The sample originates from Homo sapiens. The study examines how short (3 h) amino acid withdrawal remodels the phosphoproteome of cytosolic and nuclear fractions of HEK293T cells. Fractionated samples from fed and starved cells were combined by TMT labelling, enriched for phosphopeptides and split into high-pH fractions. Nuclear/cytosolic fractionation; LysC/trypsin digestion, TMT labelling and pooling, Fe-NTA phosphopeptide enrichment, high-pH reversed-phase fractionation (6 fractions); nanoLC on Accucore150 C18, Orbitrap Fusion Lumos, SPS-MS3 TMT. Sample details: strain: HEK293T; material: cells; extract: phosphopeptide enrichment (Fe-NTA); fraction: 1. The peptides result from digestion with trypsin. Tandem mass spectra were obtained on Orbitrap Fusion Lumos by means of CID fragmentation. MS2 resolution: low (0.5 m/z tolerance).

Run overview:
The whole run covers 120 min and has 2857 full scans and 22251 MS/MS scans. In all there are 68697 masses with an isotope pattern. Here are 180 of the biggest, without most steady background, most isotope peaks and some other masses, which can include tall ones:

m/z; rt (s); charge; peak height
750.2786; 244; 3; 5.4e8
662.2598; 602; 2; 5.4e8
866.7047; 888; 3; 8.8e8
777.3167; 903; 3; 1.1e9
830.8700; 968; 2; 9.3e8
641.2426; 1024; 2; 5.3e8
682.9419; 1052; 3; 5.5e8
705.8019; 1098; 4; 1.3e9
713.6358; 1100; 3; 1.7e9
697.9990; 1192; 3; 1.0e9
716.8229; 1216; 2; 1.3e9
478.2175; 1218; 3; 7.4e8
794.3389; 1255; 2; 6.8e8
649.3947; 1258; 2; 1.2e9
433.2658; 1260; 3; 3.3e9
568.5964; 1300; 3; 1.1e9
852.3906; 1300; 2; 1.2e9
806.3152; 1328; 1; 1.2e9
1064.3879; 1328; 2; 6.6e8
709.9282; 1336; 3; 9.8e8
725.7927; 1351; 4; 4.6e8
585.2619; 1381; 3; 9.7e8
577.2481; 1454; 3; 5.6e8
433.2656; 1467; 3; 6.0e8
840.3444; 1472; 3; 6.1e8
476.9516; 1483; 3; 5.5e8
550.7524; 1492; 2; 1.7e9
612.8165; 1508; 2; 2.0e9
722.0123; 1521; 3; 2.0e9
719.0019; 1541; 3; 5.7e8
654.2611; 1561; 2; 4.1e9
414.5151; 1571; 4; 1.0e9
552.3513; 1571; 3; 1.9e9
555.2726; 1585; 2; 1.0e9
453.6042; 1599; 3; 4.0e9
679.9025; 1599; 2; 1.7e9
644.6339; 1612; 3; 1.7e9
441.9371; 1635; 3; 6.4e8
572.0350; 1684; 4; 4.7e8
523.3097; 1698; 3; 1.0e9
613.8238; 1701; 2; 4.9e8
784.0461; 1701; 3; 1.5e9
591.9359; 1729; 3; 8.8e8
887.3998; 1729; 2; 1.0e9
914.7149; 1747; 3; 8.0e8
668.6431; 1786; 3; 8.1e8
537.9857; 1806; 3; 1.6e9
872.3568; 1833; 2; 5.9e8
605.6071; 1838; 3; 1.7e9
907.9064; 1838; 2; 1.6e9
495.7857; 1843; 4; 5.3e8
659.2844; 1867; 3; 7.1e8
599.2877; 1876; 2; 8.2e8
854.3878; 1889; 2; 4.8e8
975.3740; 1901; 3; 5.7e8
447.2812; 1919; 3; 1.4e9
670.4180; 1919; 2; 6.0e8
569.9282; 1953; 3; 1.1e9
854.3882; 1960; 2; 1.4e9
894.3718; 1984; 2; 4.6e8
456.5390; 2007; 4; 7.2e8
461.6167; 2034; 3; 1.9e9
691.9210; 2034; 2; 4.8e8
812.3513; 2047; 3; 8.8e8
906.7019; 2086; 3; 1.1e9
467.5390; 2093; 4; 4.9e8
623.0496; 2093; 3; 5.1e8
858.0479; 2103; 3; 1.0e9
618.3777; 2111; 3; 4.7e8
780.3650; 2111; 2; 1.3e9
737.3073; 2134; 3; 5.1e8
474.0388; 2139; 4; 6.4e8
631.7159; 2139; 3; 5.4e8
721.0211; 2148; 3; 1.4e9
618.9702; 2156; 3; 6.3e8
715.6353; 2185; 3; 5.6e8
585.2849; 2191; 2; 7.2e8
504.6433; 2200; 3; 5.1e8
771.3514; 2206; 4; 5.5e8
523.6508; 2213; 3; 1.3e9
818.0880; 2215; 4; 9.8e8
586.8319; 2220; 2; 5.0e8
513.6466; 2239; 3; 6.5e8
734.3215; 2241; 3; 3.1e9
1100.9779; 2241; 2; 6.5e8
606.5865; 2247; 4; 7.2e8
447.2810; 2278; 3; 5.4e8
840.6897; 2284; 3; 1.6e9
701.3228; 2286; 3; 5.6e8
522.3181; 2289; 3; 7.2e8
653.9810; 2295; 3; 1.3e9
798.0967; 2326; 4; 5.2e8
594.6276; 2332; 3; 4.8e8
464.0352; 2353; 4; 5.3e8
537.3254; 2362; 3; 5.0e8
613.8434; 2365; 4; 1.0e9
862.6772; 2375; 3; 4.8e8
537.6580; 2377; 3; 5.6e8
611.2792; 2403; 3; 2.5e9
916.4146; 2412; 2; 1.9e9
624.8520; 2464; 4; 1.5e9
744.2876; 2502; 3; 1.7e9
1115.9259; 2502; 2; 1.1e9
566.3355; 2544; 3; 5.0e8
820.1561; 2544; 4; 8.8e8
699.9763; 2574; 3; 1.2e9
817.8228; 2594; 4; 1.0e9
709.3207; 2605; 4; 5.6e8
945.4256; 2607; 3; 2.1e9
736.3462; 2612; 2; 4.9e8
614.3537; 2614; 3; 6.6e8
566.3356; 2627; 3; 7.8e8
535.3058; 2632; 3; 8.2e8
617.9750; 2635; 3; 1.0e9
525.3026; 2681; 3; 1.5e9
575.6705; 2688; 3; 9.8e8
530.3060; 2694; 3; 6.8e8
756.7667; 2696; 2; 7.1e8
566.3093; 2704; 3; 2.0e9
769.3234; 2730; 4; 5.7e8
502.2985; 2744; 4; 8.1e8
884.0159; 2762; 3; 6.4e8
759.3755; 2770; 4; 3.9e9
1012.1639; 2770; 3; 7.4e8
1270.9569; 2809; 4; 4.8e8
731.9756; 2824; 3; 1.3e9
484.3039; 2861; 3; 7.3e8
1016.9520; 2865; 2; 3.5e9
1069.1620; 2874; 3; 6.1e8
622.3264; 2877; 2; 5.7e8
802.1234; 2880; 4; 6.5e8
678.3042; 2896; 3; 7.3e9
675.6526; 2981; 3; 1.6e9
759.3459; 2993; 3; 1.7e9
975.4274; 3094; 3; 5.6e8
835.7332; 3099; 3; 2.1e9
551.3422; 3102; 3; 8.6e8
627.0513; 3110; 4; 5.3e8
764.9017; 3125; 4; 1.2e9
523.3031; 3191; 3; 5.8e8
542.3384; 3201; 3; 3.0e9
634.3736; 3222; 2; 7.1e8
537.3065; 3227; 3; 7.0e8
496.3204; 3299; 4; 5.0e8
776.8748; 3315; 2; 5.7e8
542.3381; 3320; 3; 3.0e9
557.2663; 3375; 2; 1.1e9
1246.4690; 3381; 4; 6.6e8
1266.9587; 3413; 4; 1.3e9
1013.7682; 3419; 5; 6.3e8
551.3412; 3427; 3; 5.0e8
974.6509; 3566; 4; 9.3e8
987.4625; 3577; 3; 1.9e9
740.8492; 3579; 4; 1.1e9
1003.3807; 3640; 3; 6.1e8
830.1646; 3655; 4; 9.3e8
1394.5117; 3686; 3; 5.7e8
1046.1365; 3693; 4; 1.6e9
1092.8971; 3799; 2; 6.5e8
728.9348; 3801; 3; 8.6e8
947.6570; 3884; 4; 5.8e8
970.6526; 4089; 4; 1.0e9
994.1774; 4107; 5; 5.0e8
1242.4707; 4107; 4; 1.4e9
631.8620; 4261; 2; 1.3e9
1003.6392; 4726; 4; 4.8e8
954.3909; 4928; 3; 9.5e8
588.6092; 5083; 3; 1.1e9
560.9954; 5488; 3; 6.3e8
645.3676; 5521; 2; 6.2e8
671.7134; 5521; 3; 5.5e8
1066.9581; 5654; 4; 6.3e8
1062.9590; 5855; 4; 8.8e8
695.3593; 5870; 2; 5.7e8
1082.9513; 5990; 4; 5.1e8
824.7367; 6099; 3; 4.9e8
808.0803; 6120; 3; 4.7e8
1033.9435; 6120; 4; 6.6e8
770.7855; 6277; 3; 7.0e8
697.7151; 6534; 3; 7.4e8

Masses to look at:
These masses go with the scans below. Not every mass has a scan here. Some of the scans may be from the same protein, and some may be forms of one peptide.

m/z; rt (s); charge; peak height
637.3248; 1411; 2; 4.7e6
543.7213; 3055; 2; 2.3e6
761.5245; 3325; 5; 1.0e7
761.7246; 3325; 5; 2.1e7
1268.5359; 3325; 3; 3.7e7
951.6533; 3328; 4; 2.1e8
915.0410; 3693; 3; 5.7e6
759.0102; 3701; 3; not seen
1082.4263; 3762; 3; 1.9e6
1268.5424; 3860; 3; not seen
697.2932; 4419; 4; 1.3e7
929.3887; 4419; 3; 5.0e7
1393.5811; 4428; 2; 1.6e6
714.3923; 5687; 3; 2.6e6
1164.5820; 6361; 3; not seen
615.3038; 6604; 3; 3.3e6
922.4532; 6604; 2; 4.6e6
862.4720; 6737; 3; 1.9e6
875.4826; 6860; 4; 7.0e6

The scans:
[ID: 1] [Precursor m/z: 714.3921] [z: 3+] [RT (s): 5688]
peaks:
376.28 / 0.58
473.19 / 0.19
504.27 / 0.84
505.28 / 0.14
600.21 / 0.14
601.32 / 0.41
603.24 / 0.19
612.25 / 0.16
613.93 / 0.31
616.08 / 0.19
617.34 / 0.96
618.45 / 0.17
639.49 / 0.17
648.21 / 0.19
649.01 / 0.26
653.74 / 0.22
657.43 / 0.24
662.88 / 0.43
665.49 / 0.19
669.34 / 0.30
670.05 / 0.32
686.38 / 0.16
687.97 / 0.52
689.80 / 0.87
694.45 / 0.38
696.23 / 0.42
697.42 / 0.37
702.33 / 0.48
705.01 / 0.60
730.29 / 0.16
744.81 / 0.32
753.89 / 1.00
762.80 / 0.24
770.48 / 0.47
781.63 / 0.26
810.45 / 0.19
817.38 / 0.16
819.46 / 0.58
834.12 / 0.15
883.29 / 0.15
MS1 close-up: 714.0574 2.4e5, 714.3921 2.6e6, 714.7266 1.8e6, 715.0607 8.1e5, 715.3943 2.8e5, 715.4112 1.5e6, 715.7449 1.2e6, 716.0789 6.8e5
Matched peaks: 376.28 = y1; 504.27 = y2; 617.34 = y3; 730.29 = y4; 817.38 = y5; 612.25 = b11++; 662.88 = b12++; 819.46 = b15++; 639.49 = b5-H2O; 613.93 = b12-H3PO4++; 770.48 = b15-H3PO4++; 810.45 = b15-H2O++; 657.43 = b5 or b13-H3PO4++; 505.28 = y2 isotope; 618.45 = y3 isotope
Suggested sequence: [TMT6plex]-VLSAGSGS[Phospho]PSATSILQK[TMT6plex] 65%; else [TMT6plex]-VLS[Phospho]AGSGSPSATSILQK[TMT6plex] 15%; else [TMT6plex]-VLSAGS[Phospho]GSPSATSILQK[TMT6plex] 10%; else [TMT6plex]-VLSAGSGSPS[Phospho]ATSILQK[TMT6plex] 5%
The peaks do not settle the modification site.
From: Synergin gamma (SYNRG, Q9UMZ2)

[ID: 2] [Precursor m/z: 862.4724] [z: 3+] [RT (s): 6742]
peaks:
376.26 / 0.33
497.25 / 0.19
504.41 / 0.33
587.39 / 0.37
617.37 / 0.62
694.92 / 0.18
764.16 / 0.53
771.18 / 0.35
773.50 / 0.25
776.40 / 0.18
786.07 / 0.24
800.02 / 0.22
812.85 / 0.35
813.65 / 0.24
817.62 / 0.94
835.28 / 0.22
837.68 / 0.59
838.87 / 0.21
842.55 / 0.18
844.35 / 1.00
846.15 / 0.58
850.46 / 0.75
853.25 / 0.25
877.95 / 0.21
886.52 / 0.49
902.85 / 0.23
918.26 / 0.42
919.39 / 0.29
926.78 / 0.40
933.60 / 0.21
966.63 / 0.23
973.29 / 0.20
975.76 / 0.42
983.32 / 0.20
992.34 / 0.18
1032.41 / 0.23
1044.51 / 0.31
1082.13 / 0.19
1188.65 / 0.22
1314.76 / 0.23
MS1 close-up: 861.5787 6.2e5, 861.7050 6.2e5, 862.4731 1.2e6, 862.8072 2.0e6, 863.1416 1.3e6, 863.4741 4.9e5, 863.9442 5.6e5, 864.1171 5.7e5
Matched peaks: 376.26 = y1; 504.41 = y2; 617.37 = y3; 817.62 = y5; 918.26 = y6; 587.39 = y9++; 771.18 = y13++; 850.46 = y15++; 773.50 = b5; 886.52 = b6; 1044.51 = b8; 1188.65 = b10; 1314.76 = b12-H3PO4; 992.34 = b19-H3PO4++; 919.39 = y6 isotope
Suggested sequence: [TMT6plex]-LSPFVLSAGSGS[Phospho]PSATSILQK[TMT6plex] 85%; else [TMT6plex]-LSPFVLSAGS[Phospho]GSPSATSILQK[TMT6plex] 10%
The peaks do not settle the modification site.
From: Synergin gamma (SYNRG, Q9UMZ2)

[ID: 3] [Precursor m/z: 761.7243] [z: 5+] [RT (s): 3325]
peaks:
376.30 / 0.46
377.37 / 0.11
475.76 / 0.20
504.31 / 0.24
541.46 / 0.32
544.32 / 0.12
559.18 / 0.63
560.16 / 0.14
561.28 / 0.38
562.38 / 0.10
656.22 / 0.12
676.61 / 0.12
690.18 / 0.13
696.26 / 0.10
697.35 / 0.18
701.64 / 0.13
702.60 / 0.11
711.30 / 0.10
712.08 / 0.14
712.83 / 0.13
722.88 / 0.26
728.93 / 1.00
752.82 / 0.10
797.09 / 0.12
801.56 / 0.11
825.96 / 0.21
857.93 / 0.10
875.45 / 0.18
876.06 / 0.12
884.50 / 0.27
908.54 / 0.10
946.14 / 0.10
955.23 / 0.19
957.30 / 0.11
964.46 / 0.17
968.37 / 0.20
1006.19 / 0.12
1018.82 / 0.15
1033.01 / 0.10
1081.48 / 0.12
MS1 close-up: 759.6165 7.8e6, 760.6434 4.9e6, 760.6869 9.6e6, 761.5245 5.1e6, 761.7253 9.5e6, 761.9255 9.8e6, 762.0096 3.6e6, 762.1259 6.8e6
Matched peaks: 376.30 = y1; 504.31 = y2; 561.28 = y3; 690.18 = y4; 955.23 = y14++; 1018.82 = y15++; 559.18 = b3; 656.22 = b4; 968.37 = b7; 1081.48 = b8; 541.46 = b8++; 884.50 = b14++; 1006.19 = b16++; 875.45 = b14-H2O++; 377.37 = y1 isotope; 560.16 = b3 isotope; 562.38 = y3 isotope
Suggested sequence: [TMT6plex]-AEEPPSQLDQDTQVQDM[Oxidation]DEGS[Phospho]DDEEEGQK[TMT6plex] at M+1 60%; else [TMT6plex]-AEEPPS[Phospho]QLDQDTQVQDM[Oxidation]DEGSDDEEEGQK[TMT6plex] at M+1 20%; else [TMT6plex]-AEEPPSQLDQDT[Phospho]QVQDM[Oxidation]DEGSDDEEEGQK[TMT6plex] at M+1 10%
The peaks do not settle the modification site.
From: Splicing factor 3A subunit 1 (SF3A1, Q15459)

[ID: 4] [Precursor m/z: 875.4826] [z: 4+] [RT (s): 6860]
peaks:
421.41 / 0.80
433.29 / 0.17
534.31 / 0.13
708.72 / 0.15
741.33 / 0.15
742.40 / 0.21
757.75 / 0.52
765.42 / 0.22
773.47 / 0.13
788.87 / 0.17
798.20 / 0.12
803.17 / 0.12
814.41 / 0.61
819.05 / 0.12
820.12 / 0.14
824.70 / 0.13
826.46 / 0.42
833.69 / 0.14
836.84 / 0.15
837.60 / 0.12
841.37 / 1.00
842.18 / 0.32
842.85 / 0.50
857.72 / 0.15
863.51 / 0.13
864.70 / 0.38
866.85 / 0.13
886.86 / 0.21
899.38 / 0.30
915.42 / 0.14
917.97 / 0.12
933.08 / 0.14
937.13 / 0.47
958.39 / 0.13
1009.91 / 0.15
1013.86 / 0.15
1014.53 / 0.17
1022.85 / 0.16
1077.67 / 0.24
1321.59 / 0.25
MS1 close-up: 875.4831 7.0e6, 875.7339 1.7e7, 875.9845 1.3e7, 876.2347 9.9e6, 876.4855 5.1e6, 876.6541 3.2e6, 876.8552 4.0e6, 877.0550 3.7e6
Matched peaks: 433.29 = y2; 534.31 = y3; 841.37 = y6; 421.41 = y6++; 842.85 = y15++; 886.86 = y16++; 937.13 = y17++; 741.33 = b5; 798.20 = b6; 1077.67 = b9-H3PO4; 842.18 = y6 isotope
Suggested sequence: [TMT6plex]-LPMVAGPLS[Phospho]PQLLTSPFPSVASSAPPLTGK[TMT6plex] 80%; else [TMT6plex]-LPMVAGPLSPQLLTS[Phospho]PFPSVASSAPPLTGK[TMT6plex] 5%
The peaks do not settle the modification site.
From: POZ-, AT hook-, and zinc finger-containing protein 1 (PATZ1, Q9HBE1)

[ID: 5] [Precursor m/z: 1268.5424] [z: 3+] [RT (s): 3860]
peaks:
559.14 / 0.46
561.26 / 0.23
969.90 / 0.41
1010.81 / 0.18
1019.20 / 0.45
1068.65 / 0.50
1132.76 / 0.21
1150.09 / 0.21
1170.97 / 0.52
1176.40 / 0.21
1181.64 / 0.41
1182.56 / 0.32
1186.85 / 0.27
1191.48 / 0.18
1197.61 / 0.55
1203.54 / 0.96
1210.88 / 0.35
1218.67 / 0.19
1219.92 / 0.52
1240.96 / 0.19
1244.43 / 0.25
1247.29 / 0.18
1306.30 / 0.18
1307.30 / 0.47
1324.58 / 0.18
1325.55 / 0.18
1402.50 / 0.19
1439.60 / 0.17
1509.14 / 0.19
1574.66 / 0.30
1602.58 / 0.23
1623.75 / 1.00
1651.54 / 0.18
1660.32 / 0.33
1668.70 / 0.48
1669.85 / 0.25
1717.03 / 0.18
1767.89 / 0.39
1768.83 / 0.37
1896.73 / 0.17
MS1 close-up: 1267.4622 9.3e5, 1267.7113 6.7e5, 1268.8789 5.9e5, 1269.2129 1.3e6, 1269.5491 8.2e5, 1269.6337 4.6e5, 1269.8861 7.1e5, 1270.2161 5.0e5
Matched peaks: 561.26 = y3; 1402.50 = y10; 1019.20 = y15++; 1068.65 = y16++; 1132.76 = y17++; 1240.96 = y19++; 1574.66 = y25++; 559.14 = b3; 1324.58 = b10; 1439.60 = b11; 1668.70 = b13; 1767.89 = b14; 1247.29 = y9-H3PO4; 969.90 = y15-H3PO4++; 1191.48 = y19-H3PO4++; 1325.55 = b10 isotope; 1669.85 = b13 isotope; 1768.83 = b14 isotope
Suggested sequence: [TMT6plex]-AEEPPSQLDQDTQVQDM[Oxidation]DEGS[Phospho]DDEEEGQK[TMT6plex] 90%
From: Splicing factor 3A subunit 1 (SF3A1, Q15459)

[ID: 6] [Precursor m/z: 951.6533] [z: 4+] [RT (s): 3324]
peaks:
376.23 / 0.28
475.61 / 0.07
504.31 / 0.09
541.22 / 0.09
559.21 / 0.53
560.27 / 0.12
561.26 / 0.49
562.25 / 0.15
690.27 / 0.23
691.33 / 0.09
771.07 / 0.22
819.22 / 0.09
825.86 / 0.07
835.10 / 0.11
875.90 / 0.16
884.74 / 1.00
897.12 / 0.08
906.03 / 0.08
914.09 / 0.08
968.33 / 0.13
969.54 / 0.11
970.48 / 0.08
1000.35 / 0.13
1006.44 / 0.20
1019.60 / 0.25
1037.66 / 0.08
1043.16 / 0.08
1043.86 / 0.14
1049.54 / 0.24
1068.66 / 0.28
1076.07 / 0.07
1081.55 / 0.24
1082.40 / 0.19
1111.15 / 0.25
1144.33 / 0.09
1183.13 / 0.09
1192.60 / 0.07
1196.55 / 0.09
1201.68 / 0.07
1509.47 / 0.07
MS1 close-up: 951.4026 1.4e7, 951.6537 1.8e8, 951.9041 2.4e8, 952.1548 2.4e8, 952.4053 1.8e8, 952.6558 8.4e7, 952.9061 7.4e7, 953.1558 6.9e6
The same neutral mass as scan 5, in a different charge state, but 9 min earlier. Shared peaks include scan 5's b3, y3 and y16++.
Matched peaks: 376.23 = y1; 504.31 = y2; 561.26 = y3; 690.27 = y4; 819.22 = y5; 897.12 = y13++; 1068.66 = y16++; 1183.13 = y18++; 559.21 = b3; 968.33 = b7; 1081.55 = b8; 1196.55 = b9; 884.74 = b14++; 1006.44 = b16++; 1201.68 = b19++; 906.03 = y14-H3PO4++; 1019.60 = y16-H3PO4++; 541.22 = b3-H2O; 1192.60 = b19-H2O++; 560.27 = b3 isotope; 562.25 = y3 isotope; 691.33 = y4 isotope; 1082.40 = b8 isotope
Suggested sequence: [TMT6plex]-AEEPPSQLDQDTQVQDM[Oxidation]DEGS[Phospho]DDEEEGQK[TMT6plex] 90%; else [TMT6plex]-AEEPPSQLDQDT[Phospho]QVQDM[Oxidation]DEGSDDEEEGQK[TMT6plex] 5%
The peaks do not settle the modification site.
From: Splicing factor 3A subunit 1 (SF3A1, Q15459)

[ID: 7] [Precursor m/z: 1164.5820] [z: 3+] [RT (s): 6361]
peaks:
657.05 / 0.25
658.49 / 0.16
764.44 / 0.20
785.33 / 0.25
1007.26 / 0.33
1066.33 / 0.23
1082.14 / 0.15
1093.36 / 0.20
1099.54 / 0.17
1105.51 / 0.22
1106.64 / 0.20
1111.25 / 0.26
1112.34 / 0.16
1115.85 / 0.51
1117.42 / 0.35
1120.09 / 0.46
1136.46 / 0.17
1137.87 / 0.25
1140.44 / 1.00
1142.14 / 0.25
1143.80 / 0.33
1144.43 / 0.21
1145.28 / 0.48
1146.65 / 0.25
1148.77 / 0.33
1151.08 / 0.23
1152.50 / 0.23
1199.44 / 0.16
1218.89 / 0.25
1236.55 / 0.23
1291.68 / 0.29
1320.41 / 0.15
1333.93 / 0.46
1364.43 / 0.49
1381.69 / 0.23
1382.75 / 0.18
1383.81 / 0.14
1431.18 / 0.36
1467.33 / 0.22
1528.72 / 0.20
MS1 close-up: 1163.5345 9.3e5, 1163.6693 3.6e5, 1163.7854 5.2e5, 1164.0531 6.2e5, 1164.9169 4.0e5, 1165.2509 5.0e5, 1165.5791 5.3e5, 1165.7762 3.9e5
Matched peaks: 1148.77 = y7; 1431.18 = y10; 764.44 = y11++; 1140.44 = y18++; 1120.09 = y19-H3PO4++; 1291.68 = y24-H3PO4++; 1320.41 = y25-H3PO4++; 1381.69 = b14-H3PO4; 1136.46 = b22++ or b11-H2O; 1382.75 = b14-H3PO4 isotope
Suggested sequence: [TMT6plex]-C[Carbamidomethyl]VPAPGAGASGGTS[Phospho]PSATQPNPAVFIFEHK[TMT6plex] at M+1 40%; else [TMT6plex]-C[Carbamidomethyl]VPAPGAGASGGTSPS[Phospho]ATQPNPAVFIFEHK[TMT6plex] at M+1 25%; else [TMT6plex]-C[Carbamidomethyl]VPAPGAGAS[Phospho]GGTSPSATQPNPAVFIFEHK[TMT6plex] at M+1 10%; else [TMT6plex]-C[Carbamidomethyl]VPAPGAGASGGTSPSAT[Phospho]QPNPAVFIFEHK[TMT6plex] at M+1 5%
The peaks do not settle the modification site.
From: TBC1 domain family member 4 (TBC1D4, O60343), if the peptide is right

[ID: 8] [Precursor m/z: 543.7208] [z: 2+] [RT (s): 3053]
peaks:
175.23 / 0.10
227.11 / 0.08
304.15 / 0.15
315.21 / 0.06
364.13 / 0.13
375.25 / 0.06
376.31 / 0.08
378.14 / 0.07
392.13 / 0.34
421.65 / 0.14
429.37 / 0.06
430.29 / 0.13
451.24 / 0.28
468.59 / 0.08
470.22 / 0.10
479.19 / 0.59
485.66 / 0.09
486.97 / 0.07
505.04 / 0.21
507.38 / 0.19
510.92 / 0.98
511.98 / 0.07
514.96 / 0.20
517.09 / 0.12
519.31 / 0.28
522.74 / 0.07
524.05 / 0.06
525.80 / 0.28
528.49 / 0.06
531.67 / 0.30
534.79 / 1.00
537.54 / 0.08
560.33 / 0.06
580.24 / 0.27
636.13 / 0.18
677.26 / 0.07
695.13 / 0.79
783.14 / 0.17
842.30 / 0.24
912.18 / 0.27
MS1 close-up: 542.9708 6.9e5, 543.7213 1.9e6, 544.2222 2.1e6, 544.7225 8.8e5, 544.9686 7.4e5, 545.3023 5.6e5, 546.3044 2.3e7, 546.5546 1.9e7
Matched peaks: 175.23 = y1; 304.15 = y2; 451.24 = y3; 580.24 = y4; 695.13 = y5; 842.30 = y6; 421.65 = y6++; 479.19 = y7++; 392.13 = b3; 507.38 = b4; 636.13 = b5; 783.14 = b6; 912.18 = b7; 677.26 = y5-H2O; 227.11 = b2-H2O; 364.13 = a3; 534.79 = precursor-H2O++
Suggested sequence: [Acetyl]-SDFDEFER 99%
From: Splicing factor U2AF 65 kDa subunit (U2AF2, P26368)

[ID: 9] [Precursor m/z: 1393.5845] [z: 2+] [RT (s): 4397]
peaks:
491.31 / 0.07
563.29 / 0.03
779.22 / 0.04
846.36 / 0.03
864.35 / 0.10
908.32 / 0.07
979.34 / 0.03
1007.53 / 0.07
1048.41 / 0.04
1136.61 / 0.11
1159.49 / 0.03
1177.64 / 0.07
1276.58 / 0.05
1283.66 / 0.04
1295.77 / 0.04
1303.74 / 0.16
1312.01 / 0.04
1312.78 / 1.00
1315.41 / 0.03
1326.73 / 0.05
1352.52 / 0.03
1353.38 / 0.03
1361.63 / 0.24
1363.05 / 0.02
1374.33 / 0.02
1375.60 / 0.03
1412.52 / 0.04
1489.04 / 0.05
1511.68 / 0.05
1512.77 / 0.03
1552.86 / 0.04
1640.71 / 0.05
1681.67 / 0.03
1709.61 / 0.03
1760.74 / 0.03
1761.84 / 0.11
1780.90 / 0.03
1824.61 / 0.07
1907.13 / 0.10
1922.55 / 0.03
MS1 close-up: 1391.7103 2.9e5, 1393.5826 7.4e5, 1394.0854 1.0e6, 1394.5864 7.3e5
Matched peaks: 491.31 = y2; 864.35 = y5; 563.29 = b3; 779.22 = b5; 908.32 = b6; 1007.53 = b7; 1136.61 = b8; 1283.66 = b9; 1412.52 = b10; 1511.68 = b11; 1640.71 = b12; 1922.55 = b14; 846.36 = y5-H2O; 1048.41 = y7-H3PO4; 1177.64 = y8-H3PO4; 1276.58 = y9-H3PO4; 1552.86 = y11-H3PO4; 1681.67 = y12-H3PO4; 1761.84 = y12-H2O; 1780.90 = y13-H3PO4; 1709.61 = b13-H3PO4; 1824.61 = b14-H3PO4; 1512.77 = b11 isotope
Suggested sequence: [TMT6plex]-FGESEEVEM[Oxidation]EVES[Phospho]DEEDDK[TMT6plex] 99%
From: Splicing factor 3A subunit 1 (SF3A1, Q15459)

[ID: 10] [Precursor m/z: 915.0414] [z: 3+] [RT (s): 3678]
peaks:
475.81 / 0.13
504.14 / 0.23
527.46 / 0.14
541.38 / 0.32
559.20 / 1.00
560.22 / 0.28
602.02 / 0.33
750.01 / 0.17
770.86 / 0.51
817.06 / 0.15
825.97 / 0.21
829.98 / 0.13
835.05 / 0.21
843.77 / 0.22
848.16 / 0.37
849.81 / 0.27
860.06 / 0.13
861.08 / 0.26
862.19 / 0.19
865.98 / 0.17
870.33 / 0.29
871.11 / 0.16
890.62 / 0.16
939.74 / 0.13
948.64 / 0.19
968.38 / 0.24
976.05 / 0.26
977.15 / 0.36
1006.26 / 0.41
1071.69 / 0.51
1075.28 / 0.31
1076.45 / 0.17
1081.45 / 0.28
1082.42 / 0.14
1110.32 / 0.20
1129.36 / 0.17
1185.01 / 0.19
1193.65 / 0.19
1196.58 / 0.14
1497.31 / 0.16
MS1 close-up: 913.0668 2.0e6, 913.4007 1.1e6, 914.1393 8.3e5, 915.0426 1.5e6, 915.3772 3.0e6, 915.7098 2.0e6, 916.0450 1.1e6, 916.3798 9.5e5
Relative to scan 6, this peptide measures about 1060.48 Da lighter. The peaks in common include that scan's b3, b7, b8, b9 and b16++.
Matched peaks: 602.02 = y5; 848.16 = y7; 976.05 = y8; 1075.28 = y9; 559.20 = b3; 968.38 = b7; 1081.45 = b8; 541.38 = b8++; 1196.58 = b9; 770.86 = b12++; 835.05 = b13++; 948.64 = b15++; 1006.26 = b16++; 1071.69 = b17++; 1129.36 = b18++; 1193.65 = b19++; 504.14 = y5-H3PO4; 977.15 = y9-H3PO4; 825.97 = b13-H2O++; 560.22 = b3 isotope; 1076.45 = y9 isotope; 1082.42 = b8 isotope
Suggested sequence: [TMT6plex]-AEEPPSQLDQDTQVQDMDEGS[Phospho]D 90%
From: Splicing factor 3A subunit 1 (SF3A1, Q15459)

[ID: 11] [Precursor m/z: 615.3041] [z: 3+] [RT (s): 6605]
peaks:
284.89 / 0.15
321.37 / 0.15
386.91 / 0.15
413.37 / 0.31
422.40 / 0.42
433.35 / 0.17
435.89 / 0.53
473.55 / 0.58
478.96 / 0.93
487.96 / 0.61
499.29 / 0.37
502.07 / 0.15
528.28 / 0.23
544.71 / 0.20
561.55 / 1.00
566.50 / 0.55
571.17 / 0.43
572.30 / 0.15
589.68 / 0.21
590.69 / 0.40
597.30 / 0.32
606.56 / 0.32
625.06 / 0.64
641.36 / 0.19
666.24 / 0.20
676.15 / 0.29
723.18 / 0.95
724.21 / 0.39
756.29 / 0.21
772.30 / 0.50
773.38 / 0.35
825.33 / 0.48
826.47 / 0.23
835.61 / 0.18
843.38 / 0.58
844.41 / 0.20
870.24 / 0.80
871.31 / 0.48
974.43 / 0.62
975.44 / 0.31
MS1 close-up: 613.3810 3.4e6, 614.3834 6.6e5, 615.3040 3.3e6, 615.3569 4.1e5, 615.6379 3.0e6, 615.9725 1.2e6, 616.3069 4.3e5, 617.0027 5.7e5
Matched peaks: 499.29 = y5; 666.24 = y6; 723.18 = y7; 870.24 = y8; 435.89 = y8++; 544.71 = y10++; 772.30 = y14++; 528.28 = b3; 641.36 = b4; 321.37 = b4++; 756.29 = b5; 843.38 = b6; 974.43 = b7; 487.96 = b7++; 561.55 = b8++; 589.68 = b9++; 835.61 = b14++; 284.89 = y6-H3PO4++; 386.91 = y8-H3PO4++; 724.21 = y7 isotope; 844.41 = b6 isotope; 871.31 = y8 isotope; 975.44 = b7 isotope
Suggested sequence: [TMT6plex]-ANLLDSMFGS[Phospho]PGGLR 99%
From: POZ-, AT hook-, and zinc finger-containing protein 1 (PATZ1, Q9HBE1)

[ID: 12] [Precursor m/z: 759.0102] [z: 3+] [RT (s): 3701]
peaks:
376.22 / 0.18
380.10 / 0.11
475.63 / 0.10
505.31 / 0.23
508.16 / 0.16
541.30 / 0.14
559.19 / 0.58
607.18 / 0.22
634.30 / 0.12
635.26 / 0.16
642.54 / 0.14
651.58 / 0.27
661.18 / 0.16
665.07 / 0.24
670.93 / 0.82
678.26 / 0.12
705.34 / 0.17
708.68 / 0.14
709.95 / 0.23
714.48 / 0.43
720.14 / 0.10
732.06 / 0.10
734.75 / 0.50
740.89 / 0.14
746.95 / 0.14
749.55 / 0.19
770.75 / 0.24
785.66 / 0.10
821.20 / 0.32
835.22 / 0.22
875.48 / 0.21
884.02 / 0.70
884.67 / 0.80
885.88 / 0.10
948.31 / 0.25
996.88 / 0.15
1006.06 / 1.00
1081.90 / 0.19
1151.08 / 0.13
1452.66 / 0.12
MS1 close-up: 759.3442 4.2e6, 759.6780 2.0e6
Against scan 10, this peptide measures about 468.09 Da lighter. Shared peaks include scan 10's b3, b12++, b13++, b15++ and b16++. Moved by the same mass: that scan's y7 to 380.10 (y3 here), y8 to 508.16 (y4 here), y9 to 607.18 (y5 here).
Matched peaks: 380.10 = y3; 508.16 = y4; 607.18 = y5; 559.19 = b3; 720.14 = b11++; 770.75 = b12++; 835.22 = b13++; 884.67 = b14++; 948.31 = b15++; 1006.06 = b16++; 875.48 = b14-H2O++; 996.88 = b16-H2O++; 541.30 = b3-H2O or b8++
Suggested sequence: [TMT6plex]-AEEPPSQLDQDTQVQDMD 90%
From: Splicing factor 3A subunit 1 (SF3A1, Q15459)

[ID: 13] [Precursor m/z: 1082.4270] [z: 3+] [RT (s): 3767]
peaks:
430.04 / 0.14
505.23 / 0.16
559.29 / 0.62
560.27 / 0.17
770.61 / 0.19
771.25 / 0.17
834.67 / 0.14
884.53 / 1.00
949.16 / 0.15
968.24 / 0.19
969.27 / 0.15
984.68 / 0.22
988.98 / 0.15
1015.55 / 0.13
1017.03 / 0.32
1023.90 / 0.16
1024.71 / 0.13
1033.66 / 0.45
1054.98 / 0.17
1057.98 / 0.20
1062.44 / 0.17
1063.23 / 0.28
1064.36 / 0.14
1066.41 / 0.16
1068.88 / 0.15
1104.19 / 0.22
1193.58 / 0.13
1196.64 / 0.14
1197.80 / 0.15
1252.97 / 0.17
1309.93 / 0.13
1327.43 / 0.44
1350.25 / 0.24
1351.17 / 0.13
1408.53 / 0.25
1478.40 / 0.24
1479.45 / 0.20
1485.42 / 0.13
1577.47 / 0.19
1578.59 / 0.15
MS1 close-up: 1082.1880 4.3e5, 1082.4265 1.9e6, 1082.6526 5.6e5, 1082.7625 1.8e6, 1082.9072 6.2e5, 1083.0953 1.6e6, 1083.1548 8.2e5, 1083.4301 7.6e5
Compared with scan 10, the neutral mass is about 502.16 Da heavier. Shared peaks include that scan's b3, b9 and b19++. Moved by the same mass: that scan's y5 to 1104.19 (y9 here), y7 to 1350.25 (y11 here), y8 to 1478.40 (y12 here), y9 to 1577.47 (y13 here).
Matched peaks: 1104.19 = y9; 1350.25 = y11; 1478.40 = y12; 1577.47 = y13; 559.29 = b3; 1196.64 = b9; 884.53 = b14++; 1193.58 = b19++; 1485.42 = b24++; 1062.44 = b17-H2O++; 560.27 = b3 isotope; 1351.17 = y11 isotope; 1578.59 = y13 isotope
Suggested sequence: [TMT6plex]-AEEPPSQLDQDTQVQDMDEGS[Phospho]DDEEE 90%
From: Splicing factor 3A subunit 1 (SF3A1, Q15459)

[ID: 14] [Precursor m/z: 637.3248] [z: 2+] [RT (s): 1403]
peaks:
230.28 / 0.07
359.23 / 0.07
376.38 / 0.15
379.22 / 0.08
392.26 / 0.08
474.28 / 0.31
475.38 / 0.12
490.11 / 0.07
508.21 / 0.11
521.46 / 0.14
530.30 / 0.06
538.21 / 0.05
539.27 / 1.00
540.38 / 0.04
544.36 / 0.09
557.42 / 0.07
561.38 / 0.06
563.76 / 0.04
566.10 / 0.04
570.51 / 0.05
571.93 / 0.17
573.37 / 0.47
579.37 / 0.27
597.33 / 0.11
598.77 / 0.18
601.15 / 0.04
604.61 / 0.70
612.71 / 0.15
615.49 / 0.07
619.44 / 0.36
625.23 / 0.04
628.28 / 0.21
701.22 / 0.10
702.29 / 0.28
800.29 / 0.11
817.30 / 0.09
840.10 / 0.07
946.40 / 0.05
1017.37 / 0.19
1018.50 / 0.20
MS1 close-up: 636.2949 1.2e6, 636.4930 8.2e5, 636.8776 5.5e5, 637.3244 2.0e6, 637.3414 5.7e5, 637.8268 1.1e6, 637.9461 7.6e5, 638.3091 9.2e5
Matched peaks: 376.38 = y1; 474.28 = b2; 561.38 = b3; 544.36 = y3-H3PO4; 625.23 = y3-NH3; 615.49 = y4-H3PO4; 702.29 = y5-H3PO4; 817.30 = y6-H3PO4; 701.22 = b5-H3PO4; 800.29 = y5 or b6-H3PO4; 628.28 = precursor-H2O++
Suggested sequence: [TMT6plex]-EDSAS[Phospho]VK[TMT6plex] 95%
From: Synergin gamma (SYNRG, Q9UMZ2)

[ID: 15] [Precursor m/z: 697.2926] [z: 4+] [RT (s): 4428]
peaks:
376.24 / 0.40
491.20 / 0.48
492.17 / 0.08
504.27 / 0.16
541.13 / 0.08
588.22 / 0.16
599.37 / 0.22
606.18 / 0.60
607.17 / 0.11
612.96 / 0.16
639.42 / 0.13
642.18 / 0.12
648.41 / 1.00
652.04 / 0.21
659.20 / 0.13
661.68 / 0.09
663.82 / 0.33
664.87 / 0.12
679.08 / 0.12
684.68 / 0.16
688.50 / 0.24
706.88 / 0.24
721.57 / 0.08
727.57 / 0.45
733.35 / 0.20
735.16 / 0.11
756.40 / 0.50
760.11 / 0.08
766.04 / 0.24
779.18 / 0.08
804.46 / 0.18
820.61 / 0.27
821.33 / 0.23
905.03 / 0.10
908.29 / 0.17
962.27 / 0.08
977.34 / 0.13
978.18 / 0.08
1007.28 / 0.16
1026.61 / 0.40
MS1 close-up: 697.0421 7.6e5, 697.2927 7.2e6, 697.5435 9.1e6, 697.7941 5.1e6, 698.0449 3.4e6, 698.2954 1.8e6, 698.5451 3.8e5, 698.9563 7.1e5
The same neutral mass as scan 9, at another charge. Shared peaks include that scan's b5, b6, b7 and y2.
Matched peaks: 376.24 = y1; 491.20 = y2; 606.18 = y3; 735.16 = y4; 779.18 = b5; 908.29 = b6; 1007.28 = b7; 642.18 = b9++; 706.88 = b10++; 756.40 = b11++; 820.61 = b12++; 1026.61 = b15++; 588.22 = y3-H2O; 977.34 = b15-H3PO4++; 962.27 = y6-NH3 or b14++; 492.17 = y2 isotope; 607.17 = y3 isotope
Suggested sequence: [TMT6plex]-FGESEEVEM[Oxidation]EVES[Phospho]DEEDDK[TMT6plex] 90%
From: Splicing factor 3A subunit 1 (SF3A1, Q15459)

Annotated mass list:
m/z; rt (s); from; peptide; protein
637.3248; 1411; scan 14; [TMT6plex]-EDSAS[Phospho]VK[TMT6plex]; SYNRG
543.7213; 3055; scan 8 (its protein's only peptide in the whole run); [Acetyl]-SDFDEFER; U2AF2 (rests on one peptide)
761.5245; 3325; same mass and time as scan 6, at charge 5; [TMT6plex]-AEEPPSQLDQDTQVQDM[Oxidation]DEGS[Phospho]DDEEEGQK[TMT6plex] (site uncertain); SF3A1
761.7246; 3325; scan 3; [TMT6plex]-AEEPPSQLDQDTQVQDM[Oxidation]DEGS[Phospho]DDEEEGQK[TMT6plex] at M+1 (site uncertain); SF3A1
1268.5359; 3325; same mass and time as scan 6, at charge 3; [TMT6plex]-AEEPPSQLDQDTQVQDM[Oxidation]DEGS[Phospho]DDEEEGQK[TMT6plex] (site uncertain); SF3A1
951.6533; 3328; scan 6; [TMT6plex]-AEEPPSQLDQDTQVQDM[Oxidation]DEGS[Phospho]DDEEEGQK[TMT6plex] (site uncertain); SF3A1
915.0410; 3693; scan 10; [TMT6plex]-AEEPPSQLDQDTQVQDMDEGS[Phospho]D; SF3A1
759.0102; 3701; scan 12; [TMT6plex]-AEEPPSQLDQDTQVQDMD; SF3A1
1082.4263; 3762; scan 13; [TMT6plex]-AEEPPSQLDQDTQVQDMDEGS[Phospho]DDEEE; SF3A1
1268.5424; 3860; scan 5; [TMT6plex]-AEEPPSQLDQDTQVQDM[Oxidation]DEGS[Phospho]DDEEEGQK[TMT6plex]; SF3A1
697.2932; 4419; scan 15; [TMT6plex]-FGESEEVEM[Oxidation]EVES[Phospho]DEEDDK[TMT6plex]; SF3A1
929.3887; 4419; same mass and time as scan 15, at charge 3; [TMT6plex]-FGESEEVEM[Oxidation]EVES[Phospho]DEEDDK[TMT6plex]; SF3A1
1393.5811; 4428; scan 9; [TMT6plex]-FGESEEVEM[Oxidation]EVES[Phospho]DEEDDK[TMT6plex]; SF3A1
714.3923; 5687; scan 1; [TMT6plex]-VLSAGSGS[Phospho]PSATSILQK[TMT6plex] (site uncertain); SYNRG
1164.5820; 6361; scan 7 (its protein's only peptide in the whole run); [TMT6plex]-C[Carbamidomethyl]VPAPGAGASGGTS[Phospho]PSATQPNPAVFIFEHK[TMT6plex] at M+1 (only a guess); TBC1D4, if the peptide is right (rests on one peptide)
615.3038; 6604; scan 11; [TMT6plex]-ANLLDSMFGS[Phospho]PGGLR; PATZ1
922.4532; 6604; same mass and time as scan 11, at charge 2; [TMT6plex]-ANLLDSMFGS[Phospho]PGGLR; PATZ1
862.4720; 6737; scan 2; [TMT6plex]-LSPFVLSAGSGS[Phospho]PSATSILQK[TMT6plex] (site uncertain); SYNRG
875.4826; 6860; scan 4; [TMT6plex]-LPMVAGPLS[Phospho]PQLLTSPFPSVASSAPPLTGK[TMT6plex] (site uncertain); PATZ1

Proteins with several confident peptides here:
- Scans 1, 2 and 14: 3 peptides of Synergin gamma (SYNRG, Q9UMZ2). These scans cover residues 805-811 and 908-928 of its 1314 residues.
- Scans 3, 5, 6, 9, 10, 12, 13 and 15: 5 peptides of Splicing factor 3A subunit 1 (SF3A1, Q15459). These scans cover residues 317-335 and 339-367 of its 793 residues.
- Scans 4 and 11: 2 peptides of POZ-, AT hook-, and zinc finger-containing protein 1 (PATZ1, Q9HBE1). These scans cover residues 235-264 and 273-287 of its 687 residues.